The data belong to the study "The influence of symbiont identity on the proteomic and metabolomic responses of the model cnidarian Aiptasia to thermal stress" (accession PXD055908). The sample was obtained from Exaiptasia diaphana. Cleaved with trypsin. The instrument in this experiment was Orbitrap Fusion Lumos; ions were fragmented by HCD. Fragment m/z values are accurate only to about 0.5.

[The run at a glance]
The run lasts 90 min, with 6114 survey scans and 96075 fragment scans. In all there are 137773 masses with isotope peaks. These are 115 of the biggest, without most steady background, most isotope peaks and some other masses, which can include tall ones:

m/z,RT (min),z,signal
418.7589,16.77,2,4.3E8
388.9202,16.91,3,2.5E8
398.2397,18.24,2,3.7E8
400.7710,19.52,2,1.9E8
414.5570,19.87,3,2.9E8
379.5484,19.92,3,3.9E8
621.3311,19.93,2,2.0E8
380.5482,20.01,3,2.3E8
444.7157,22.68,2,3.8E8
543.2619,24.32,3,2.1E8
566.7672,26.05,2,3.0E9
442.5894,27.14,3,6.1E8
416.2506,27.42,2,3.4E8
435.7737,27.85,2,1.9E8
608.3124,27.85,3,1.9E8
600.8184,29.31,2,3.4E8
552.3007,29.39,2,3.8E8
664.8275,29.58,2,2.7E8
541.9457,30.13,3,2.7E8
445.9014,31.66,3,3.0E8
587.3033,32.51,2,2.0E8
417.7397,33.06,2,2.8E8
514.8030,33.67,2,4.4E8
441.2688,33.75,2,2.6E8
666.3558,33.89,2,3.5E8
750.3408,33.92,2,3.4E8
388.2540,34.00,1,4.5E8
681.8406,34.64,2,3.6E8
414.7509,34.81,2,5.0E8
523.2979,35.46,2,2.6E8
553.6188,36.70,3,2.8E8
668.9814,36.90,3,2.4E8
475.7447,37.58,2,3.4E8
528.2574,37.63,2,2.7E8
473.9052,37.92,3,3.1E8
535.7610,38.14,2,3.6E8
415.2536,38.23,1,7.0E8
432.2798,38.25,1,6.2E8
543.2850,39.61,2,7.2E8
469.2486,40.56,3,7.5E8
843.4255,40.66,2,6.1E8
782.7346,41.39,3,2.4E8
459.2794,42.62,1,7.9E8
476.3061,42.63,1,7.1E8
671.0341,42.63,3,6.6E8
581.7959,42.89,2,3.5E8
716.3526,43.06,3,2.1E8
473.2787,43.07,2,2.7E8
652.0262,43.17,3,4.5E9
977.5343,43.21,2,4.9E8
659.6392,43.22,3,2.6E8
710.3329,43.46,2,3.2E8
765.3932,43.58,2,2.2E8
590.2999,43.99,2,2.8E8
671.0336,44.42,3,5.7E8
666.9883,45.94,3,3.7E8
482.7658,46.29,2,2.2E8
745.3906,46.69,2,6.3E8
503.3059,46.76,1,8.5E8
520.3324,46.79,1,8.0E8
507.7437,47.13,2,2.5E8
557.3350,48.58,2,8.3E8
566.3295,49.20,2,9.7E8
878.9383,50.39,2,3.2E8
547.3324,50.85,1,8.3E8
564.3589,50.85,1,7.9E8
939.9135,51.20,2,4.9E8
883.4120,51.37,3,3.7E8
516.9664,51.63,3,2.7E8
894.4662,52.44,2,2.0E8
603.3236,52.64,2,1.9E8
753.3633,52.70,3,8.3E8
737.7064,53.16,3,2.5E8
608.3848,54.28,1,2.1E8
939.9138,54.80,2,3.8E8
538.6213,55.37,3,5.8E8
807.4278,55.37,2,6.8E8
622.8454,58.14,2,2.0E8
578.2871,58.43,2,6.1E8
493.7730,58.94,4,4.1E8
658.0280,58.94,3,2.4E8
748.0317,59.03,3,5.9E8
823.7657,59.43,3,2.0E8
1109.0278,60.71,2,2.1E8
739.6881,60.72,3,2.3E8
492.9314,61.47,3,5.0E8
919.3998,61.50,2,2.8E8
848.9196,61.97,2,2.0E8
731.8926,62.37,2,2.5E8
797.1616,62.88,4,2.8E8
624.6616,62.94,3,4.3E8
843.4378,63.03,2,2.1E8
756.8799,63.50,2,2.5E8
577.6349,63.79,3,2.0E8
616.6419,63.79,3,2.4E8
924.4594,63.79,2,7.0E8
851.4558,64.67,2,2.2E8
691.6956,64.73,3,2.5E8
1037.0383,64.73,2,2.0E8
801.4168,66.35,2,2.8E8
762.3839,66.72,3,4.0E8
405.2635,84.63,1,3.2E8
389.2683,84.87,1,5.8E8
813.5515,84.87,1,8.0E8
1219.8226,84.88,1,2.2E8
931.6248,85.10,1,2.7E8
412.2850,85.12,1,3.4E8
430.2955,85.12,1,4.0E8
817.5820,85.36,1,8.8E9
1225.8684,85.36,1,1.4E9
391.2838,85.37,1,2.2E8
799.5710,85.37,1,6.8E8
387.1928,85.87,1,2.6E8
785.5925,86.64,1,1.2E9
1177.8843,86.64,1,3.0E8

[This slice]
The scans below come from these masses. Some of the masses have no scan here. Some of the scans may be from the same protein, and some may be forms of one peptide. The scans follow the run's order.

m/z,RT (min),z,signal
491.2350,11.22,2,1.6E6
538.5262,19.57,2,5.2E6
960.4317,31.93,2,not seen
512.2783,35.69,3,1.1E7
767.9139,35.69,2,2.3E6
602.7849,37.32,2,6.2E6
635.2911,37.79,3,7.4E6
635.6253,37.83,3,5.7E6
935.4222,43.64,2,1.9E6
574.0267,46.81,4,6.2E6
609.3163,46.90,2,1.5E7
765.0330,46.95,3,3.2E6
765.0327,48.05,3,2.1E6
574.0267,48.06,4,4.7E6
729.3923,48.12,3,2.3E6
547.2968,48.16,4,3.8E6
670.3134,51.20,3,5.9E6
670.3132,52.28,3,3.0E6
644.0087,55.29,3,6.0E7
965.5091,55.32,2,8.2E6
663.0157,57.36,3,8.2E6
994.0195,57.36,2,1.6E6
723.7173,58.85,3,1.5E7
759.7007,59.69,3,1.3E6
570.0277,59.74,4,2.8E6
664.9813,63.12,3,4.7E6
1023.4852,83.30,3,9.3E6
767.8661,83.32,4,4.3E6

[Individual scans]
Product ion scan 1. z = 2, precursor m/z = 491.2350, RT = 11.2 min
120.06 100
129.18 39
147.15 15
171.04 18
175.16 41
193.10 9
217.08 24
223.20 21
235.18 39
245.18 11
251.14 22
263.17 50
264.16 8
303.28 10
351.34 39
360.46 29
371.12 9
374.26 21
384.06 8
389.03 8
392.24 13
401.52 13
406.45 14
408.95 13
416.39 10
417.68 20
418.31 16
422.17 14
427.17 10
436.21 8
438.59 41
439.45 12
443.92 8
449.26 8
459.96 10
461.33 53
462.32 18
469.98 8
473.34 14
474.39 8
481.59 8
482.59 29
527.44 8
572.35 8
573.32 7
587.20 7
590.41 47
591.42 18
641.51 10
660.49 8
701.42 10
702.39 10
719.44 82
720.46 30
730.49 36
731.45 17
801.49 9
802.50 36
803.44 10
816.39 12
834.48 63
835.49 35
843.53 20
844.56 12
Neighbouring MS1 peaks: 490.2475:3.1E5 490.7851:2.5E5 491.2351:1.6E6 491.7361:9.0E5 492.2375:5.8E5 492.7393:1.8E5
Assignment: FDEESAKR
Match probability: 99%
Interpreted peaks: 175.16 [y1]; 303.28 [y2]; 461.33 [y4]; 590.41 [y5]; 719.44 [y6]; 360.46 [y6(2+)]; 834.48 [y7]; 263.17 [b2]; 392.24 [b3]; 572.35 [y5-18]; 701.42 [y6-18]; 702.39 [y6-17]; 245.18 [b2-18]; 235.18 [a2]; 374.26 [y3 or b3-18]; 462.32 [y4 isotope]; 591.42 [y5 isotope]; 720.46 [y6 isotope]; 835.49 [y7 isotope]

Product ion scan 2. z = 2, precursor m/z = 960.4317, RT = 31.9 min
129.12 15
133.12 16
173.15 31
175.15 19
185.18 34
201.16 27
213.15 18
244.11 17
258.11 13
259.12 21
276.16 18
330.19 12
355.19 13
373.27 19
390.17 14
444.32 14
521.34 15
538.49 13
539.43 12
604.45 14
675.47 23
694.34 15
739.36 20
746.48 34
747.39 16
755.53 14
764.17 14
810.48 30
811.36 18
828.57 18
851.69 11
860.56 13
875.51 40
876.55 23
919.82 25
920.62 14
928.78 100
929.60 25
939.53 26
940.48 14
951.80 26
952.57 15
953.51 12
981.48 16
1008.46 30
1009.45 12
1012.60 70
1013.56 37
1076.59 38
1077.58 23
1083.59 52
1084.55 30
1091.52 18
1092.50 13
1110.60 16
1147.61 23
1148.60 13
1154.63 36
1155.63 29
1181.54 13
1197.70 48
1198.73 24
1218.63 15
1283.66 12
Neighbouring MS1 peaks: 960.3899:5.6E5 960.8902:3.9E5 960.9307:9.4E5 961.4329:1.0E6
Assignment: SLEENEAAHEAAM(+15.99)AQFR
Match probability: 99%
Interpreted peaks: 175.15 [y1]; 521.34 [y4]; 739.36 [y6]; 810.48 [y7]; 939.53 [y8]; 1076.59 [y9]; 1147.61 [y10]; 1218.63 [y11]; 860.56 [y15(2+)]; 201.16 [b2]; 330.19 [b3]; 981.48 [b9]; 1110.60 [b10]; 1181.54 [b11]; 173.15 [a2]; 811.36 [y7 isotope]; 940.48 [y8 isotope]; 1077.58 [y9 isotope]; 1148.60 [y10 isotope]

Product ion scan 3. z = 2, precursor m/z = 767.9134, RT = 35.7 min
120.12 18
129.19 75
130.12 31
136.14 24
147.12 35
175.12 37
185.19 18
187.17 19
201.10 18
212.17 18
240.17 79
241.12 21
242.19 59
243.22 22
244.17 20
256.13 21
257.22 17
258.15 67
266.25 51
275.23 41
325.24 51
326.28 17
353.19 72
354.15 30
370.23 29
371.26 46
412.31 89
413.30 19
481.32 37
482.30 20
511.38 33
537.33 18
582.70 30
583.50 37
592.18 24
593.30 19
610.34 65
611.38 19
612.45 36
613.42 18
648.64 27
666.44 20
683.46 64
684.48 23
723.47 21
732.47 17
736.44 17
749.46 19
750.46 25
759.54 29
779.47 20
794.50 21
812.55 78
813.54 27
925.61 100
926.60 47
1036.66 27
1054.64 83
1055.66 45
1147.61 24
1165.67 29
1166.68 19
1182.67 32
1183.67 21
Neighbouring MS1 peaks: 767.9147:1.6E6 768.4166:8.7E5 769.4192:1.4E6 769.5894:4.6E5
Assignment: (-17.03)-QQIQELEATVHKK
Match probability: 99%
Interpreted peaks: 147.12 [y1]; 275.23 [y2]; 412.31 [y3]; 511.38 [y4]; 612.45 [y5]; 683.46 [y6]; 812.55 [y7]; 925.61 [y8]; 1054.64 [y9]; 1182.67 [y10]; 648.64 [y11(2+)]; 240.17 [b2]; 353.19 [b3]; 481.32 [b4]; 610.34 [b5]; 723.47 [b6]; 129.19 [y1-18]; 666.44 [y6-17]; 794.50 [y7-18]; 1036.66 [y9-18]; 1165.67 [y10-17]; 212.17 [a2]; 325.24 [a3]; 592.18 [y10(2+) or b5-18]; 413.30 [y3 isotope]; 611.38 [b5 isotope]; 613.42 [y5 isotope]; 684.48 [y6 isotope]; 813.54 [y7 isotope]; 926.60 [y8 isotope]; 1055.66 [y9 isotope]; 1166.68 [y10-17 isotope]; 1183.67 [y10 isotope]

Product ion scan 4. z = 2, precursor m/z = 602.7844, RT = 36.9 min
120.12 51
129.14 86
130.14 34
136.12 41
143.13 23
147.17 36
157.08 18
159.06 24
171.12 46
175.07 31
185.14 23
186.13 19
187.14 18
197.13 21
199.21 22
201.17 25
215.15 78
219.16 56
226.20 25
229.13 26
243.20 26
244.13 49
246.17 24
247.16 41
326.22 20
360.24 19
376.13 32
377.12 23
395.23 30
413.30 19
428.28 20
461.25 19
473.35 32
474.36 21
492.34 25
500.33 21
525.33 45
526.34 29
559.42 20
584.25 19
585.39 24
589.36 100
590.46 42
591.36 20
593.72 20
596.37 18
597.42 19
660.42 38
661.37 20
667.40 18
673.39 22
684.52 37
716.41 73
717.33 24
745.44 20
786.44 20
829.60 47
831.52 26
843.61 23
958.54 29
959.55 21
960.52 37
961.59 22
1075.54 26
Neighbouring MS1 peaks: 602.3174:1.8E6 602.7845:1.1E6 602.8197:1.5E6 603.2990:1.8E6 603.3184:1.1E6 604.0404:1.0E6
Assignment: DMELNEINAR
Match probability: 95%
Interpreted peaks: 175.07 [y1]; 246.17 [y2]; 360.24 [y3]; 473.35 [y4]; 716.41 [y6]; 829.60 [y7]; 958.54 [y8]; 247.16 [b2]; 376.13 [b3]; 157.08 [y1-18]; 219.16 [a2]; 461.25 [a4]; 229.13 [b2-18 or y2-17]; 593.72 [precursor-18(2+)]; 717.33 [y6 isotope]

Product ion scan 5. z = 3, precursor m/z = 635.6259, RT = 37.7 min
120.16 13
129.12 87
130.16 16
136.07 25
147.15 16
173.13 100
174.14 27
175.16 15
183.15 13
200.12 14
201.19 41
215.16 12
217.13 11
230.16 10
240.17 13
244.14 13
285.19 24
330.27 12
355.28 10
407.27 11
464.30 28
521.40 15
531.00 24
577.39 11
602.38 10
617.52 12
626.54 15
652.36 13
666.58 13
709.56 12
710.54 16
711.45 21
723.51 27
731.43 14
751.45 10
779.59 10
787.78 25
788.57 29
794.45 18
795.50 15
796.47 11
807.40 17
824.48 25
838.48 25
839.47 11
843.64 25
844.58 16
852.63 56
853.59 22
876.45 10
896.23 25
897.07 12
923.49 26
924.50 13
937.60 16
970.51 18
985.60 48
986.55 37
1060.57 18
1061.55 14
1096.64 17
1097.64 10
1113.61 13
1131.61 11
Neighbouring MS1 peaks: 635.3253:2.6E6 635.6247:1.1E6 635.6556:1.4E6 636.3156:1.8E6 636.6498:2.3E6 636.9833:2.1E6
Assignment: SLEENEAAHEAAMAQFR selected as M+1
Match probability: 99%
Interpreted peaks: 175.16 [y1]; 521.40 [y4]; 652.36 [y5]; 794.45 [y7]; 923.49 [y8]; 1060.57 [y9]; 531.00 [y9(2+)]; 1131.61 [y10]; 666.58 [y12(2+)]; 852.63 [y15(2+)]; 201.19 [b2]; 330.27 [b3]; 1113.61 [y10-18]; 183.15 [b2-18]; 173.13 [a2]; 723.51 [y6 or y13(2+)]; 120.16 [imm. F]; 924.50 [y8 isotope]; 1061.55 [y9 isotope]

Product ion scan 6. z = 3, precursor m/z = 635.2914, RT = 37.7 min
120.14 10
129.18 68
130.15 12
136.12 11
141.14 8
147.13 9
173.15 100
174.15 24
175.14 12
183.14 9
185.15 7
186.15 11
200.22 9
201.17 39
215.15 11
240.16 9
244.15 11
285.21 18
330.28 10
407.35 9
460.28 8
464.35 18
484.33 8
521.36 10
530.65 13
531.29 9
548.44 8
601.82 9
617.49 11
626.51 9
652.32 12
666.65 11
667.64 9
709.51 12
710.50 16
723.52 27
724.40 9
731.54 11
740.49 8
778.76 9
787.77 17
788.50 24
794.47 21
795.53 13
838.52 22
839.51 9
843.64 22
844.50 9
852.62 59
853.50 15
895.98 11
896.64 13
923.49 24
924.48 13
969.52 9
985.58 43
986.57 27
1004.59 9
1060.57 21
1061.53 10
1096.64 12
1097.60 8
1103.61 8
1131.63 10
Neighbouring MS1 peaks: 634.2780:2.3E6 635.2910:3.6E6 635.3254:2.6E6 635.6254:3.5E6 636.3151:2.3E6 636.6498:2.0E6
Relative to scan 2, this peptide measures about 16.00 Da lighter. The peaks in common include scan 2's b2, b3, y1 and y4. Moved by the same mass, divided by the ion's charge: that scan's y7 to 794.47, y8 to 923.49, y9 to 1060.57, y10 to 1131.63, y15(2+) to 852.62.
Assignment: SLEENEAAHEAAMAQFR
Match probability: 99%
Interpreted peaks: 175.14 [y1]; 521.36 [y4]; 652.32 [y5]; 794.47 [y7]; 923.49 [y8]; 1060.57 [y9]; 1131.63 [y10]; 601.82 [y11(2+)]; 666.65 [y12(2+)]; 787.77 [y14(2+)]; 852.62 [y15(2+)]; 201.17 [b2]; 330.28 [b3]; 183.14 [b2-18]; 173.15 [a2]; 723.52 [y13(2+) or y6]; 120.14 [imm. F]; 795.53 [y7 isotope]; 924.48 [y8 isotope]; 1061.53 [y9 isotope]

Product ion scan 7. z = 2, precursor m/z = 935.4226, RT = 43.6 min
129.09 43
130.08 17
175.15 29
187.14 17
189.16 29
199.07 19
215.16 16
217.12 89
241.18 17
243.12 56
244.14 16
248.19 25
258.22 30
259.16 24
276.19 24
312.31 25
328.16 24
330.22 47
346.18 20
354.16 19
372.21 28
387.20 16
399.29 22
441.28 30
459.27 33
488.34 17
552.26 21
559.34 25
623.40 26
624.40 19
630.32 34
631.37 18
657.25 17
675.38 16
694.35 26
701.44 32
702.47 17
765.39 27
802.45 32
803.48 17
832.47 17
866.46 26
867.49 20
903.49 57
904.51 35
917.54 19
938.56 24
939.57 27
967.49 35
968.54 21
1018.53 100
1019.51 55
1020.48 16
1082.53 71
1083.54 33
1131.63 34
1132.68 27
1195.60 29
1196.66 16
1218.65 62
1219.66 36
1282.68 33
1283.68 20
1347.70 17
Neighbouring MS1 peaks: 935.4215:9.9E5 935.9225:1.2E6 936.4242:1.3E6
Assignment: SELEESIDTTAAATEM(+15.99)R
Match probability: 99%
Interpreted peaks: 175.15 [y1]; 552.26 [y4]; 623.40 [y5]; 694.35 [y6]; 765.39 [y7]; 866.46 [y8]; 967.49 [y9]; 1082.53 [y10]; 1195.60 [y11]; 1282.68 [y12]; 217.12 [b2]; 330.22 [b3]; 459.27 [b4]; 675.38 [b6]; 903.49 [b8]; 199.07 [b2-18]; 441.28 [b4-18]; 657.25 [b6-18]; 189.16 [a2]; 904.51 [b8 isotope]; 968.54 [y9 isotope]; 1083.54 [y10 isotope]; 1196.66 [y11 isotope]; 1283.68 [y12 isotope]

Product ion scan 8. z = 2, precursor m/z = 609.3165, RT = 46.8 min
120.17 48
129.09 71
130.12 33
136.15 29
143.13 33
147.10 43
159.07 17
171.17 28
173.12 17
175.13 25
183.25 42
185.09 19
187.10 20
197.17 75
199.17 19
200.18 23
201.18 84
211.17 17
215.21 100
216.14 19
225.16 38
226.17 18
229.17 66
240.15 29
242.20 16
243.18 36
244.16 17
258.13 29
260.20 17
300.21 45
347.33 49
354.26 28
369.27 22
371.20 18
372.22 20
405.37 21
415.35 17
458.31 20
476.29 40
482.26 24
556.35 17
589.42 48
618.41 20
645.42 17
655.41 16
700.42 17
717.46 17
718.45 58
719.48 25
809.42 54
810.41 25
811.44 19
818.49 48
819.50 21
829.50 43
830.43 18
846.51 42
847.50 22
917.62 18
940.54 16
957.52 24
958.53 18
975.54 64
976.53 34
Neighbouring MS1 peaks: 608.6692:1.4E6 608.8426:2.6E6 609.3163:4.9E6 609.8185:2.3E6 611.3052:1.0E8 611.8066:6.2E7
Assignment: ELEQELESLK
Match probability: 99%
Interpreted peaks: 147.10 [y1]; 260.20 [y2]; 347.33 [y3]; 476.29 [y4]; 589.42 [y5]; 718.45 [y6]; 846.51 [y7]; 975.54 [y8]; 243.18 [b2]; 372.22 [b3]; 129.09 [y1-18]; 242.20 [y2-18]; 458.31 [y4-18]; 700.42 [y6-18]; 957.52 [y8-18]; 225.16 [b2-18]; 354.26 [b3-18]; 482.26 [b4-18]; 940.54 [b8-18]; 215.21 [a2]; 719.48 [y6 isotope]; 847.50 [y7 isotope]; 976.53 [y8 isotope]

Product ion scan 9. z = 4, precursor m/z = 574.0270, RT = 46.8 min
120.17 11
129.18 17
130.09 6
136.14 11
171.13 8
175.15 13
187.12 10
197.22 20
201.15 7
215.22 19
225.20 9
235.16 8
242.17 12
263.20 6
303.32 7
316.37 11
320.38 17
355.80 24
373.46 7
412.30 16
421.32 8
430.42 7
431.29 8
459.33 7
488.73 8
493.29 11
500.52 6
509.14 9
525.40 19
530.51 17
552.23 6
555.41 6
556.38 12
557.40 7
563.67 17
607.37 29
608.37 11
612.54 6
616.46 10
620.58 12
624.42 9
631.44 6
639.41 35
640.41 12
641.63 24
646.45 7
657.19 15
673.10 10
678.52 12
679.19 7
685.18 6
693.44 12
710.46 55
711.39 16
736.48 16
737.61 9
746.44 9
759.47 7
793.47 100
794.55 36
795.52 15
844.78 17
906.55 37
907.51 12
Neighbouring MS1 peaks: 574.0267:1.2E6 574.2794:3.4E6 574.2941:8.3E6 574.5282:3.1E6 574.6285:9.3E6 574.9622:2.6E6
Assignment: ELESM(+15.99)VDELKEDIDAEKGAR
Match probability: 99%
Interpreted peaks: 175.15 [y1]; 303.32 [y3]; 431.29 [y4]; 631.44 [y6]; 316.37 [y6(2+)]; 746.44 [y7]; 430.42 [y8(2+)]; 552.23 [y10(2+)]; 616.46 [y11(2+)]; 673.10 [y12(2+)]; 530.51 [y14(3+)]; 844.78 [y15(2+)]; 612.54 [y16(3+)]; 641.63 [y17(3+)]; 459.33 [b4]; 225.20 [b2-18]; 215.22 [a2]

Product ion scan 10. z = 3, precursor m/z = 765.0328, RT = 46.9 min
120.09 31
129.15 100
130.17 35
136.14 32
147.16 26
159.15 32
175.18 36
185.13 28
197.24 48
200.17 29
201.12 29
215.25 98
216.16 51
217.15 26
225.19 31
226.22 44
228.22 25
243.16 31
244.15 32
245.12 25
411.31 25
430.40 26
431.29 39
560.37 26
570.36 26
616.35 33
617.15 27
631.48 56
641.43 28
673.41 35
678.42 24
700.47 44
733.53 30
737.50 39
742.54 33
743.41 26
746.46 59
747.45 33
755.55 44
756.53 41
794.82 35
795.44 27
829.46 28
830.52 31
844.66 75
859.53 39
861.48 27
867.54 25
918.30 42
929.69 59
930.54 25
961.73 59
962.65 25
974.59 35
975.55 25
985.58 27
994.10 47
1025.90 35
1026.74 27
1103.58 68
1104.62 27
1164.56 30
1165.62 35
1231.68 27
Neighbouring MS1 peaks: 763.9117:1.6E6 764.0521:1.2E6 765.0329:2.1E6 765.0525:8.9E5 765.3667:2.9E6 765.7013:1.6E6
The same neutral mass as scan 9, in a different charge state and at about the same time. Recurring here: scan 9's y1, y4, y6, y7, y8(2+), y11(2+), y15(2+) and y17(3+).
Assignment: ELESM(+15.99)VDELKEDIDAEKGAR
Match probability: 99%
Interpreted peaks: 175.18 [y1]; 431.29 [y4]; 560.37 [y5]; 631.48 [y6]; 746.46 [y7]; 859.53 [y8]; 430.40 [y8(2+)]; 974.59 [y9]; 1103.58 [y10]; 1231.68 [y11]; 616.35 [y11(2+)]; 737.50 [y13(2+)]; 794.82 [y14(2+)]; 844.66 [y15(2+)]; 918.30 [y16(2+)]; 961.73 [y17(2+)]; 641.43 [y17(3+)]; 1025.90 [y18(2+)]; 243.16 [b2]; 867.54 [b15(2+)]; 228.22 [y2-18]; 225.19 [b2-18]; 215.25 [a2]; 747.45 [y7 isotope]; 975.55 [y9 isotope]; 1104.62 [y10 isotope]

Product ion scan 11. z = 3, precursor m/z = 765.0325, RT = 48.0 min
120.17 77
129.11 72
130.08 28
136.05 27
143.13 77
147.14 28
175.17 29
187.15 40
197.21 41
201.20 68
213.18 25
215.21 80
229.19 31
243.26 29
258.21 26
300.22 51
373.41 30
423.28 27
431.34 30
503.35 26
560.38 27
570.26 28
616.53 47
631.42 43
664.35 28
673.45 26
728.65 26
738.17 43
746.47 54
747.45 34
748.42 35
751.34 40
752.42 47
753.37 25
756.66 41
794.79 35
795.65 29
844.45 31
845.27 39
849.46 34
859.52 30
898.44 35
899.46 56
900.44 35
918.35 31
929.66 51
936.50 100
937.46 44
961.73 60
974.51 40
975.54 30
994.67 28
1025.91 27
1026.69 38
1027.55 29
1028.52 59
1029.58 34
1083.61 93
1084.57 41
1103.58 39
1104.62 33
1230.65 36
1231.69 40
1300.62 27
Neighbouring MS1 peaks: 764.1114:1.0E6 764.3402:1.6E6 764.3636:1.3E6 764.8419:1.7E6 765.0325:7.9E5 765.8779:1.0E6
Same precursor as scan 10. The peaks in common include scan 10's y10, y11, y11(2+), y14(2+), y15(2+), y16(2+), y17(2+) and y18(2+).
Assignment: ELESM(+15.99)VDELKEDIDAEKGAR
Match probability: 99%
Interpreted peaks: 175.17 [y1]; 431.34 [y4]; 560.38 [y5]; 631.42 [y6]; 746.47 [y7]; 859.52 [y8]; 974.51 [y9]; 1103.58 [y10]; 1231.69 [y11]; 616.53 [y11(2+)]; 794.79 [y14(2+)]; 844.45 [y15(2+)]; 918.35 [y16(2+)]; 961.73 [y17(2+)]; 1025.91 [y18(2+)]; 243.26 [b2]; 215.21 [a2]; 975.54 [y9 isotope]; 1104.62 [y10 isotope]

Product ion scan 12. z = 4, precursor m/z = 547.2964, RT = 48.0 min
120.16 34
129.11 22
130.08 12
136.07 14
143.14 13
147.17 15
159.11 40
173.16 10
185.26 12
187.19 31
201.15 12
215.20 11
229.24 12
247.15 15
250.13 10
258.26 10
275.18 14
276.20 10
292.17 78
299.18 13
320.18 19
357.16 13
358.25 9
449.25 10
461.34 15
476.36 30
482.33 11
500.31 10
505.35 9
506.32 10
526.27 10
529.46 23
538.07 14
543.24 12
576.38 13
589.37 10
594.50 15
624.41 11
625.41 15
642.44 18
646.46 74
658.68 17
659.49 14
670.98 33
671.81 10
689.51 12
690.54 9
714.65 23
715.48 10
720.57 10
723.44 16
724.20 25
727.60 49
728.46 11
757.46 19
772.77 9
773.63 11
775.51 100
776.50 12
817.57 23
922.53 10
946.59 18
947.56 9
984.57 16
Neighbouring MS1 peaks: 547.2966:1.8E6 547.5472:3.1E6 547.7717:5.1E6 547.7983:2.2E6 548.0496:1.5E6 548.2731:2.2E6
Assignment: QKSAQVVEELQEQLDSVKK
Match probability: 99%
Interpreted peaks: 147.17 [y1]; 275.18 [y2]; 461.34 [y4]; 576.38 [y5]; 689.51 [y6]; 817.57 [y7]; 946.59 [y8]; 538.07 [y9(2+)]; 594.50 [y10(2+)]; 642.44 [b6]; 500.31 [b9(2+)]; 258.26 [y2-17]; 526.27 [b5-17]; 624.41 [b6-18]; 625.41 [b6-17]; 229.24 [a2]; 129.11 [y1-18 or b2(2+)]; 723.44 [y12(2+) or b7-18]; 947.56 [y8 isotope]

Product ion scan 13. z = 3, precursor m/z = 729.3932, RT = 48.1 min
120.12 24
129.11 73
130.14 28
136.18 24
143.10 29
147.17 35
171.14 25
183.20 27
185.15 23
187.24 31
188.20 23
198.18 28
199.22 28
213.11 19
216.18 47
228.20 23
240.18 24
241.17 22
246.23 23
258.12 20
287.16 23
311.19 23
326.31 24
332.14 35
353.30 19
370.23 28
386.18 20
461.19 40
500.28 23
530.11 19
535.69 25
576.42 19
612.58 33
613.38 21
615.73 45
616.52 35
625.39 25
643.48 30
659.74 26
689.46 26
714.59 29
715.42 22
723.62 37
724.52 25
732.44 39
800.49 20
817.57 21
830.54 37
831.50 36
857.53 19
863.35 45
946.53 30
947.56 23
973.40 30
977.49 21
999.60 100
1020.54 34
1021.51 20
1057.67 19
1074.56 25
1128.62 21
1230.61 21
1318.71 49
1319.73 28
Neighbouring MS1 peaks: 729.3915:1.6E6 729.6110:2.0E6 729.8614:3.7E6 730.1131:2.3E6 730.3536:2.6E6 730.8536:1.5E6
The same neutral mass as scan 12, at another charge and at about the same time. Shared peaks include that scan's b9(2+), y1, y4, y5, y6, y7 and y8.
Assignment: QKSAQVVEELQEQLDSVKK
Match probability: 98%
Interpreted peaks: 147.17 [y1]; 461.19 [y4]; 576.42 [y5]; 689.46 [y6]; 817.57 [y7]; 946.53 [y8]; 1074.56 [y9]; 999.60 [b9]; 500.28 [b9(2+)]; 863.35 [b15(2+)]; 1020.54 [b18(2+)]; 258.12 [y2-17]; 800.49 [y7-17]; 714.59 [y12-18(2+)]; 240.18 [b2-17]; 625.39 [b6-17]; 129.11 [b2(2+) or y1-18]

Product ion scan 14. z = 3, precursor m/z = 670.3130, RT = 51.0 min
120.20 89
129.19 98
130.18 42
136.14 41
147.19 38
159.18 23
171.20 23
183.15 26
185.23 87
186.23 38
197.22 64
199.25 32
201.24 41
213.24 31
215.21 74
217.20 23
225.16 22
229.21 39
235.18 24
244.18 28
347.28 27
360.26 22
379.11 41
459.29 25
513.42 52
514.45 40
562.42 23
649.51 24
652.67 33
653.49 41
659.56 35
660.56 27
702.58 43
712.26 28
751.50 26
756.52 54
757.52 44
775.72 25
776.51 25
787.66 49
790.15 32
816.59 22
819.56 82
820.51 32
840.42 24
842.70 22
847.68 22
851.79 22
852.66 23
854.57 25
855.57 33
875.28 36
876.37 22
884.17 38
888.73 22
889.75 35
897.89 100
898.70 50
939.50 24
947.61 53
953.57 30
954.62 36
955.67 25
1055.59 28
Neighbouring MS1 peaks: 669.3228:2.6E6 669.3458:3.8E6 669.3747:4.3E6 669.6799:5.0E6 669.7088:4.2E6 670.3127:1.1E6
Compared with scan 11, the neutral mass is about 284.16 Da lighter. Moved by the same mass, divided by the ion's charge: scan 11's y4 to 147.19 (y1 here), y6 to 347.28 (y3 here), y11 to 947.61 (y8 here), y15(2+) to 702.58 (y12(2+) here), y18(2+) to 884.17 (y15(2+) here).
Assignment: ELESM(+15.99)VDELKEDIDAEK
Match probability: 99%
Interpreted peaks: 147.19 [y1]; 347.28 [y3]; 947.61 [y8]; 702.58 [y12(2+)]; 884.17 [y15(2+)]; 459.29 [b4]; 129.19 [y1-18]; 225.16 [b2-18]; 215.21 [a2]; 819.56 [y7 or y14(2+)]

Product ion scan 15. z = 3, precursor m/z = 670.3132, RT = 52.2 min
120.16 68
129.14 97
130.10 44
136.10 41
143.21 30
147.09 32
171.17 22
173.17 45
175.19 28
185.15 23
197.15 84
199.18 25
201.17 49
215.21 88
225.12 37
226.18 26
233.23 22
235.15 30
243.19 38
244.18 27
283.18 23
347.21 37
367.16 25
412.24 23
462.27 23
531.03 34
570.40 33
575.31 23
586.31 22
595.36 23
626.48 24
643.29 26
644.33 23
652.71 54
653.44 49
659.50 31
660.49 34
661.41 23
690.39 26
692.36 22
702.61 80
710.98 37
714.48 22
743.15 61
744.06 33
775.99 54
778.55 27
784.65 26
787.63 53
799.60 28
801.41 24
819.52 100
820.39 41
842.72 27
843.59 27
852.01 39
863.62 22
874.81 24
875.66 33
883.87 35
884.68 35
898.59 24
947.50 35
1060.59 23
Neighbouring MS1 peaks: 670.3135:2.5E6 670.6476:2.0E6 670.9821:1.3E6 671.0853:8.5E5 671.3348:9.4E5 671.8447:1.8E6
The same precursor as scan 14. Shared peaks include that scan's y1, y3, y8, y12(2+) and y15(2+).
Assignment: ELESM(+15.99)VDELKEDIDAEK
Match probability: 99%
Interpreted peaks: 147.09 [y1]; 347.21 [y3]; 462.27 [y4]; 575.31 [y5]; 690.39 [y6]; 947.50 [y8]; 1060.59 [y9]; 531.03 [y9(2+)]; 595.36 [y10(2+)]; 652.71 [y11(2+)]; 702.61 [y12(2+)]; 775.99 [y13(2+)]; 883.87 [y15(2+)]; 243.19 [b2]; 660.49 [b11(2+)]; 129.14 [y1-18]; 801.41 [y7-18]; 225.12 [b2-18]; 215.21 [a2]; 819.52 [y14(2+) or y7]

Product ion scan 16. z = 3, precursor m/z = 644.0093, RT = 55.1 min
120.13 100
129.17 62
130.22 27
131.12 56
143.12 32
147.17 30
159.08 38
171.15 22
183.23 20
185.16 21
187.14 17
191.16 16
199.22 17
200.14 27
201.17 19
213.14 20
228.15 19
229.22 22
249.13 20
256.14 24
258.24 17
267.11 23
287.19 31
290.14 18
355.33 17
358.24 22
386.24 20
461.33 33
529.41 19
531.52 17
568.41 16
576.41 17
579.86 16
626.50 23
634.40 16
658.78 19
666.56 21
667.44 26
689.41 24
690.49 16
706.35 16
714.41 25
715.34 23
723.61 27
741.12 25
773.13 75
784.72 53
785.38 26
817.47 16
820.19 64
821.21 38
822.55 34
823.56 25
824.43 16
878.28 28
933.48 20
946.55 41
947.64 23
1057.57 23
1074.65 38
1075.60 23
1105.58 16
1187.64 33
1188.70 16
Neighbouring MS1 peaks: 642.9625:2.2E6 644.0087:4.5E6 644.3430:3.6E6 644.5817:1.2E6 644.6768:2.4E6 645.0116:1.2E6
Compared with scan 12, the neutral mass is about 256.15 Da lighter. Recurring here: that scan's y1, y4, y5, y6, y7 and y8. Shifted by that mass: that scan's b6 to 386.24 (b4 here).
Assignment: SAQVVEELQEQLDSVKK
Match probability: 99%
Interpreted peaks: 147.17 [y1]; 461.33 [y4]; 576.41 [y5]; 689.41 [y6]; 817.47 [y7]; 946.55 [y8]; 1074.65 [y9]; 1187.64 [y10]; 658.78 [y11(2+)]; 723.61 [y12(2+)]; 773.13 [y13(2+)]; 822.55 [y14(2+)]; 159.08 [b2]; 287.19 [b3]; 386.24 [b4]; 129.17 [y1-18]; 258.24 [y2-17]; 1057.57 [y9-17]; 714.41 [y12-18(2+)]; 131.12 [a2]; 358.24 [a4]; 947.64 [y8 isotope]; 1075.60 [y9 isotope]; 1188.70 [y10 isotope]

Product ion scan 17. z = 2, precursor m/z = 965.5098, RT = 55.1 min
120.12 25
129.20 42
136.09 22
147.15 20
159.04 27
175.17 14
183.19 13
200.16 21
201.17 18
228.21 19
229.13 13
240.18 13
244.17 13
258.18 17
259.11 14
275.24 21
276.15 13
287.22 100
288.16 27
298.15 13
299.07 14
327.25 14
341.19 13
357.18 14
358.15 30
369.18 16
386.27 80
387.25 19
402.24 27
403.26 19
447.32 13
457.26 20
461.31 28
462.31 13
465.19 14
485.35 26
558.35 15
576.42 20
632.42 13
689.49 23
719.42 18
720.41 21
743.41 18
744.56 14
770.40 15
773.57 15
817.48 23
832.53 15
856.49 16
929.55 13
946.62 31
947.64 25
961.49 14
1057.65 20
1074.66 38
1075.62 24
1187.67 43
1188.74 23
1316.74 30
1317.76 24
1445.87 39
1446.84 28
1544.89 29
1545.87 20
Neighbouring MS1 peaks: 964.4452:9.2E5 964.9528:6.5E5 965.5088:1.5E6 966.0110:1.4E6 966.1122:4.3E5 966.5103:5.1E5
Same neutral mass as scan 16, at another charge and at about the same time. Shared peaks include that scan's y1, y4, y5, y6, y7, y8, y9 and y10.
Assignment: SAQVVEELQEQLDSVKK
Match probability: 99%
Interpreted peaks: 147.15 [y1]; 275.24 [y2]; 461.31 [y4]; 576.42 [y5]; 689.49 [y6]; 817.48 [y7]; 946.62 [y8]; 1074.66 [y9]; 1187.67 [y10]; 1316.74 [y11]; 1445.87 [y12]; 1544.89 [y13]; 159.04 [b2]; 287.22 [b3]; 386.27 [b4]; 485.35 [b5]; 743.41 [b7]; 856.49 [b8]; 129.20 [y1-18]; 258.18 [y2-17]; 558.35 [y5-18]; 929.55 [y8-17]; 1057.65 [y9-17]; 369.18 [b4-17]; 457.26 [a5]; 387.25 [b4 isotope]; 1075.62 [y9 isotope]; 1188.74 [y10 isotope]; 1317.76 [y11 isotope]; 1446.84 [y12 isotope]; 1545.87 [y13 isotope]

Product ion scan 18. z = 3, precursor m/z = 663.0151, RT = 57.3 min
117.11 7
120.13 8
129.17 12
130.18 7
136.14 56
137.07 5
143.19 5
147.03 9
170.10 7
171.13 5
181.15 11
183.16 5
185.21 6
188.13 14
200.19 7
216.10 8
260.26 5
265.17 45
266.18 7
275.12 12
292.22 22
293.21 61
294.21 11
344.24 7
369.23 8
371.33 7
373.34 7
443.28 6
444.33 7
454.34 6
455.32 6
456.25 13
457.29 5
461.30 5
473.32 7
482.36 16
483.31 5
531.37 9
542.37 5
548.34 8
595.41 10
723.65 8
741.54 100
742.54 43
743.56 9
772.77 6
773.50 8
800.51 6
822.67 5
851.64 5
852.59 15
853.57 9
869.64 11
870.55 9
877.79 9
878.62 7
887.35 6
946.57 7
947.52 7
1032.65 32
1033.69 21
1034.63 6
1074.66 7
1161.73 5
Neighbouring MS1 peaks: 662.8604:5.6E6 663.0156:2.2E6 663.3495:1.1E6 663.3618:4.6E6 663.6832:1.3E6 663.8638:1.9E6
Assignment: (+57.02)-SAQVVEELQEQLDSVKK
Match probability: 35%
Interpreted peaks: 147.03 [y1]; 275.12 [y2]; 461.30 [y4]; 946.57 [y8]; 1074.66 [y9]; 723.65 [y12(2+)]; 772.77 [y13(2+)]; 822.67 [y14(2+)]; 216.10 [b2]; 344.24 [b3]; 542.37 [b5]; 117.11 [a1]; 129.17 [y1-18 or y2-18(2+)]; 188.13 [a2 or y3(2+)]

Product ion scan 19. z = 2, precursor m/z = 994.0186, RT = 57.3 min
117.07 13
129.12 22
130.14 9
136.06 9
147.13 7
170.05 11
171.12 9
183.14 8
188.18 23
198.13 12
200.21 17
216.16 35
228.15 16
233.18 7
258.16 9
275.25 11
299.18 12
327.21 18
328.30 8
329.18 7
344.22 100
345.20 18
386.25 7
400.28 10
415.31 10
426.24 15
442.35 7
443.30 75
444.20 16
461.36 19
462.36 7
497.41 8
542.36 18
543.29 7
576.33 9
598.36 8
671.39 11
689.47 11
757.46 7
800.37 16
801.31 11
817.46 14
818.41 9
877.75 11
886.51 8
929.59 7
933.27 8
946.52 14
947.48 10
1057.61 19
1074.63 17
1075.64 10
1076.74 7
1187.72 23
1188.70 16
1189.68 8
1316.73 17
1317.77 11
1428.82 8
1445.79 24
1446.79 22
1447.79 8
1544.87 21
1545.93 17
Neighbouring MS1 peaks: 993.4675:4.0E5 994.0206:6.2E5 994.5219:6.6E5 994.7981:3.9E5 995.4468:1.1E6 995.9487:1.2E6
Relative to scan 16, this peptide measures about 57.02 Da heavier. Shared peaks include scan 16's y1, y4, y5, y6, y7, y8, y9 and y10. Moved by the same mass: that scan's b2 to 216.16, b3 to 344.22, b4 to 443.30.
Assignment: (+57.02)-SAQVVEELQEQLDSVKK
Match probability: 75%
Interpreted peaks: 147.13 [y1]; 275.25 [y2]; 461.36 [y4]; 576.33 [y5]; 689.47 [y6]; 817.46 [y7]; 946.52 [y8]; 1074.63 [y9]; 1187.72 [y10]; 1316.73 [y11]; 1445.79 [y12]; 1544.87 [y13]; 886.51 [y15(2+)]; 216.16 [b2]; 344.22 [b3]; 443.30 [b4]; 542.36 [b5]; 671.39 [b6]; 800.37 [b7]; 129.12 [y1-18]; 258.16 [y2-17]; 929.59 [y8-17]; 1057.61 [y9-17]; 1428.82 [y12-17]; 198.13 [b2-18]; 327.21 [b3-17]; 426.24 [b4-17]; 117.07 [a1]; 188.18 [a2]; 415.31 [a4]; 444.20 [b4 isotope]; 462.36 [y4 isotope]; 543.29 [b5 isotope]; 818.41 [y7 isotope]; 947.48 [y8 isotope]; 1075.64 [y9 isotope]; 1188.70 [y10 isotope]; 1317.77 [y11 isotope]; 1446.79 [y12 isotope]; 1545.93 [y13 isotope]

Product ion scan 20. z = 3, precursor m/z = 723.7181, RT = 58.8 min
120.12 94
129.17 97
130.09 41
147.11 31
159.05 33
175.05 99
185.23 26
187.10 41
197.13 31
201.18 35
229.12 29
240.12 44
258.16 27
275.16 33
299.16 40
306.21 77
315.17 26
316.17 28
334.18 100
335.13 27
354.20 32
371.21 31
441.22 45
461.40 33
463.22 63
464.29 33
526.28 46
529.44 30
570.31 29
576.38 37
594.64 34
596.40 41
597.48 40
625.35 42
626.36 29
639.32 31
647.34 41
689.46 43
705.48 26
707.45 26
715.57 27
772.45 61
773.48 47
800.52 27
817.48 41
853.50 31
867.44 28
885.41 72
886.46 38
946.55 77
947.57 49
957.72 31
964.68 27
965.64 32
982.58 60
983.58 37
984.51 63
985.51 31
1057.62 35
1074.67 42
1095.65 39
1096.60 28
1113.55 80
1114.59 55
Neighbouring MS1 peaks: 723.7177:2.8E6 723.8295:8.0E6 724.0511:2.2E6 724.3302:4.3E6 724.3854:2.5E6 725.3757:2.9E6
Compared with scan 12, this peptide measures about 17.02 Da lighter. Recurring here: that scan's y1, y2, y4, y5, y6, y7, y8 and y10(2+). Shifted by that mass: that scan's b6 to 625.35.
Assignment: (-17.03)-QKSAQVVEELQEQLDSVKK
Match probability: 99%
Interpreted peaks: 147.11 [y1]; 275.16 [y2]; 461.40 [y4]; 576.38 [y5]; 689.46 [y6]; 817.48 [y7]; 946.55 [y8]; 1074.67 [y9]; 594.64 [y10(2+)]; 965.64 [y17(2+)]; 240.12 [b2]; 526.28 [b5]; 625.35 [b6]; 853.50 [b8]; 982.58 [b9]; 1095.65 [b10]; 129.17 [y1-18]; 258.16 [y2-17]; 800.52 [y7-17]; 707.45 [b7-17]; 299.16 [a3]; 947.57 [y8 isotope]; 983.58 [b9 isotope]; 1096.60 [b10 isotope]

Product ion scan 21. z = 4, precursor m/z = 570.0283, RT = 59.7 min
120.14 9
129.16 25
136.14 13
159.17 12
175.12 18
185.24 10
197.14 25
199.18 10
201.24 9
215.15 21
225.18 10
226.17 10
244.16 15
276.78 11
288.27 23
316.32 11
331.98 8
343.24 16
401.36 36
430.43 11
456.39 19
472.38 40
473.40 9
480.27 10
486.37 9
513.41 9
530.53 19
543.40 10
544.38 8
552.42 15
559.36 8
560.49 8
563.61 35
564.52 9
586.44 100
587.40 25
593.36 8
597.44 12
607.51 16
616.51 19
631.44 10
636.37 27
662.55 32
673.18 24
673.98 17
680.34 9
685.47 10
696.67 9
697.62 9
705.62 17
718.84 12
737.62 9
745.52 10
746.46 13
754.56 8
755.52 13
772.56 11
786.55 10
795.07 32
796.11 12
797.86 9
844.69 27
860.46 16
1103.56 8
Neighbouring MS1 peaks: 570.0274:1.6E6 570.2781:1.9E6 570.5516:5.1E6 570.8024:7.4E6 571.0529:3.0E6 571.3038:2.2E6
Against scan 11, the neutral mass is about 15.99 Da lighter. Shared peaks include scan 11's y1, y6, y7, y10, y11(2+), y14(2+) and y15(2+).
Assignment: ELESMVDELKEDIDAEKGAR
Match probability: 99%
Interpreted peaks: 175.12 [y1]; 631.44 [y6]; 316.32 [y6(2+)]; 746.46 [y7]; 430.43 [y8(2+)]; 1103.56 [y10]; 552.42 [y10(2+)]; 616.51 [y11(2+)]; 737.62 [y13(2+)]; 795.07 [y14(2+)]; 530.53 [y14(3+)]; 844.69 [y15(2+)]; 563.61 [y15(3+)]; 225.18 [b2-18]; 215.15 [a2]; 673.18 [y12(2+) or y18-18(3+)]

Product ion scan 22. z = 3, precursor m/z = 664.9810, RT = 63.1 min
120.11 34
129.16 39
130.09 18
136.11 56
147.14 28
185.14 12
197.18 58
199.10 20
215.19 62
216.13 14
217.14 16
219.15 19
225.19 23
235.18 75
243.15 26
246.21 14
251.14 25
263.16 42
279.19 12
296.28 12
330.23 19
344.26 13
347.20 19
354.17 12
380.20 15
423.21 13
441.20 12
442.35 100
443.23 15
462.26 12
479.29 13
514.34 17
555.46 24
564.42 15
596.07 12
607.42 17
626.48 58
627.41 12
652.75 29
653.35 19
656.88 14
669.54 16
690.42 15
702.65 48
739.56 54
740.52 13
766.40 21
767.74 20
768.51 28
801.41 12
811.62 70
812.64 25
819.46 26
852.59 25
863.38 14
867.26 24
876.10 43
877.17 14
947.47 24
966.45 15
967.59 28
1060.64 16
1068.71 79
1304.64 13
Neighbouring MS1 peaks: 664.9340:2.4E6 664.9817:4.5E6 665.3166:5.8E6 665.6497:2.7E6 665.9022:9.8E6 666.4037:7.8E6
Compared with scan 14, the neutral mass is about 16.00 Da lighter. The peaks in common include scan 14's y1, y3, y8 and y12(2+). Moved by the same mass, divided by the ion's charge: scan 14's y15(2+) to 876.10.
Assignment: ELESMVDELKEDIDAEK
Match probability: 99%
Interpreted peaks: 147.14 [y1]; 347.20 [y3]; 462.26 [y4]; 690.42 [y6]; 819.46 [y7]; 947.47 [y8]; 1060.64 [y9]; 1304.64 [y11]; 702.65 [y12(2+)]; 767.74 [y13(2+)]; 811.62 [y14(2+)]; 876.10 [y15(2+)]; 243.15 [b2]; 766.40 [b13(2+)]; 129.16 [y1-18]; 330.23 [y3-17]; 801.41 [y7-18]; 225.19 [b2-18]; 441.20 [b4-18]; 215.19 [a2]; 344.26 [a3]; 354.17 [b3-18 or y9(3+)]; 652.75 [y11(2+) or b11(2+)]

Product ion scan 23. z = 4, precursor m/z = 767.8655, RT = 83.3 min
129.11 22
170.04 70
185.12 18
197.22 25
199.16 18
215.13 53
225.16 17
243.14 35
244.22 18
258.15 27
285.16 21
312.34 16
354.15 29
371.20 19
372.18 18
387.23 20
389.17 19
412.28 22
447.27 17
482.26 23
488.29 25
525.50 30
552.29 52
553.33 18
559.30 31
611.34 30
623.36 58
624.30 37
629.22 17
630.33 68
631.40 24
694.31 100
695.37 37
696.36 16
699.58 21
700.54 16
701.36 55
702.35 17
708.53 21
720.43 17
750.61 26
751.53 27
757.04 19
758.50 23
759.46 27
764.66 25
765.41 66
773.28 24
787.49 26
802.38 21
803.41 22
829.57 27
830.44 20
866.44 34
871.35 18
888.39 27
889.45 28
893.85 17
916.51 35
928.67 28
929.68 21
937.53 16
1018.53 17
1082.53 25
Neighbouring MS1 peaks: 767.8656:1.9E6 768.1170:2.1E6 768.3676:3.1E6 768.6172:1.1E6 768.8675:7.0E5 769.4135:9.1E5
Relative to scan 7, this peptide measures about 1198.60 Da heavier. Shared peaks include that scan's y4, y5, y6, y7, y8 and y10.
Assignment: ELEQELESLKSELEESIDTTAAATEM(+15.99)R
Match probability: 99%
Interpreted peaks: 552.29 [y4]; 623.36 [y5]; 312.34 [y5(2+)]; 694.31 [y6]; 765.41 [y7]; 866.44 [y8]; 1082.53 [y10]; 243.14 [b2]; 629.22 [b5]; 871.35 [b7]; 708.53 [b12(2+)]; 829.57 [b14(2+)]; 937.53 [b16(2+)]; 225.16 [b2-18]; 482.26 [b4-18]; 611.34 [b5-18]; 928.67 [b16-18(2+)]; 215.13 [a2]; 553.33 [y4 isotope]; 695.37 [y6 isotope]

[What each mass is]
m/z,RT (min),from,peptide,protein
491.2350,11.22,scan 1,FDEESAKR,Uncharacterized protein (A0A913XA20)
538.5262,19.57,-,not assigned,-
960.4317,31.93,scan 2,SLEENEAAHEAAM(+15.99)AQFR,Uncharacterized protein (A0A913XA20)
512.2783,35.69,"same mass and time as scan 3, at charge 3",(-17.03)-QQIQELEATVHKK,Uncharacterized protein (A0A913XA20)
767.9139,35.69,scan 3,(-17.03)-QQIQELEATVHKK,Uncharacterized protein (A0A913XA20)
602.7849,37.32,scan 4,DMELNEINAR,Uncharacterized protein (A0A913XA20)
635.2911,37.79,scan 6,SLEENEAAHEAAMAQFR,Uncharacterized protein (A0A913XA20)
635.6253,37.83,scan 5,SLEENEAAHEAAMAQFR selected as M+1,Uncharacterized protein (A0A913XA20)
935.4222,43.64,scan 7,SELEESIDTTAAATEM(+15.99)R,Uncharacterized protein (A0A913XA20)
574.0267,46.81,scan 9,ELESM(+15.99)VDELKEDIDAEKGAR,Uncharacterized protein (A0A913XA20)
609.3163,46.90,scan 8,ELEQELESLK,Uncharacterized protein (A0A913XA20)
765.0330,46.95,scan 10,ELESM(+15.99)VDELKEDIDAEKGAR,Uncharacterized protein (A0A913XA20)
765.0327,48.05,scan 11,ELESM(+15.99)VDELKEDIDAEKGAR,Uncharacterized protein (A0A913XA20)
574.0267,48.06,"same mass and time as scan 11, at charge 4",ELESM(+15.99)VDELKEDIDAEKGAR,Uncharacterized protein (A0A913XA20)
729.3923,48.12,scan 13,QKSAQVVEELQEQLDSVKK,Uncharacterized protein (A0A913XA20)
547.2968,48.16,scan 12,QKSAQVVEELQEQLDSVKK,Uncharacterized protein (A0A913XA20)
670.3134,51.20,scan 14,ELESM(+15.99)VDELKEDIDAEK,Uncharacterized protein (A0A913XA20)
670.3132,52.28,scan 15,ELESM(+15.99)VDELKEDIDAEK,Uncharacterized protein (A0A913XA20)
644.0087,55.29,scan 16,SAQVVEELQEQLDSVKK,Uncharacterized protein (A0A913XA20)
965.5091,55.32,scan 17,SAQVVEELQEQLDSVKK,Uncharacterized protein (A0A913XA20)
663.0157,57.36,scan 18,(+57.02)-SAQVVEELQEQLDSVKK (only a guess),"Uncharacterized protein (A0A913XA20), if the peptide is right"
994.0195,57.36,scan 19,(+57.02)-SAQVVEELQEQLDSVKK (uncertain),"Uncharacterized protein (A0A913XA20), if the peptide is right"
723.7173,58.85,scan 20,(-17.03)-QKSAQVVEELQEQLDSVKK,Uncharacterized protein (A0A913XA20)
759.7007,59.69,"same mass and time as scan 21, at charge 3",ELESMVDELKEDIDAEKGAR,Uncharacterized protein (A0A913XA20)
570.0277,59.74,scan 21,ELESMVDELKEDIDAEKGAR,Uncharacterized protein (A0A913XA20)
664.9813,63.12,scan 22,ELESMVDELKEDIDAEK,Uncharacterized protein (A0A913XA20)
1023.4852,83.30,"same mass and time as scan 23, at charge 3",ELEQELESLKSELEESIDTTAAATEM(+15.99)R,Uncharacterized protein (A0A913XA20)
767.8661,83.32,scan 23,ELEQELESLKSELEESIDTTAAATEM(+15.99)R,Uncharacterized protein (A0A913XA20)

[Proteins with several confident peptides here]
- Scans 1, 2, 3, 4, 5, 6, 7, 8, 9, 10, 11, 12, 13, 14, 15, 16, 17, 20, 21, 22 and 23: 11 peptides of Uncharacterized protein (A0A913XA20). These scans cover residues 1072-1102, 1111-1130, 1139-1165 and 1178-1213 of its 1966 residues. Scans 18 and 19 may belong here too.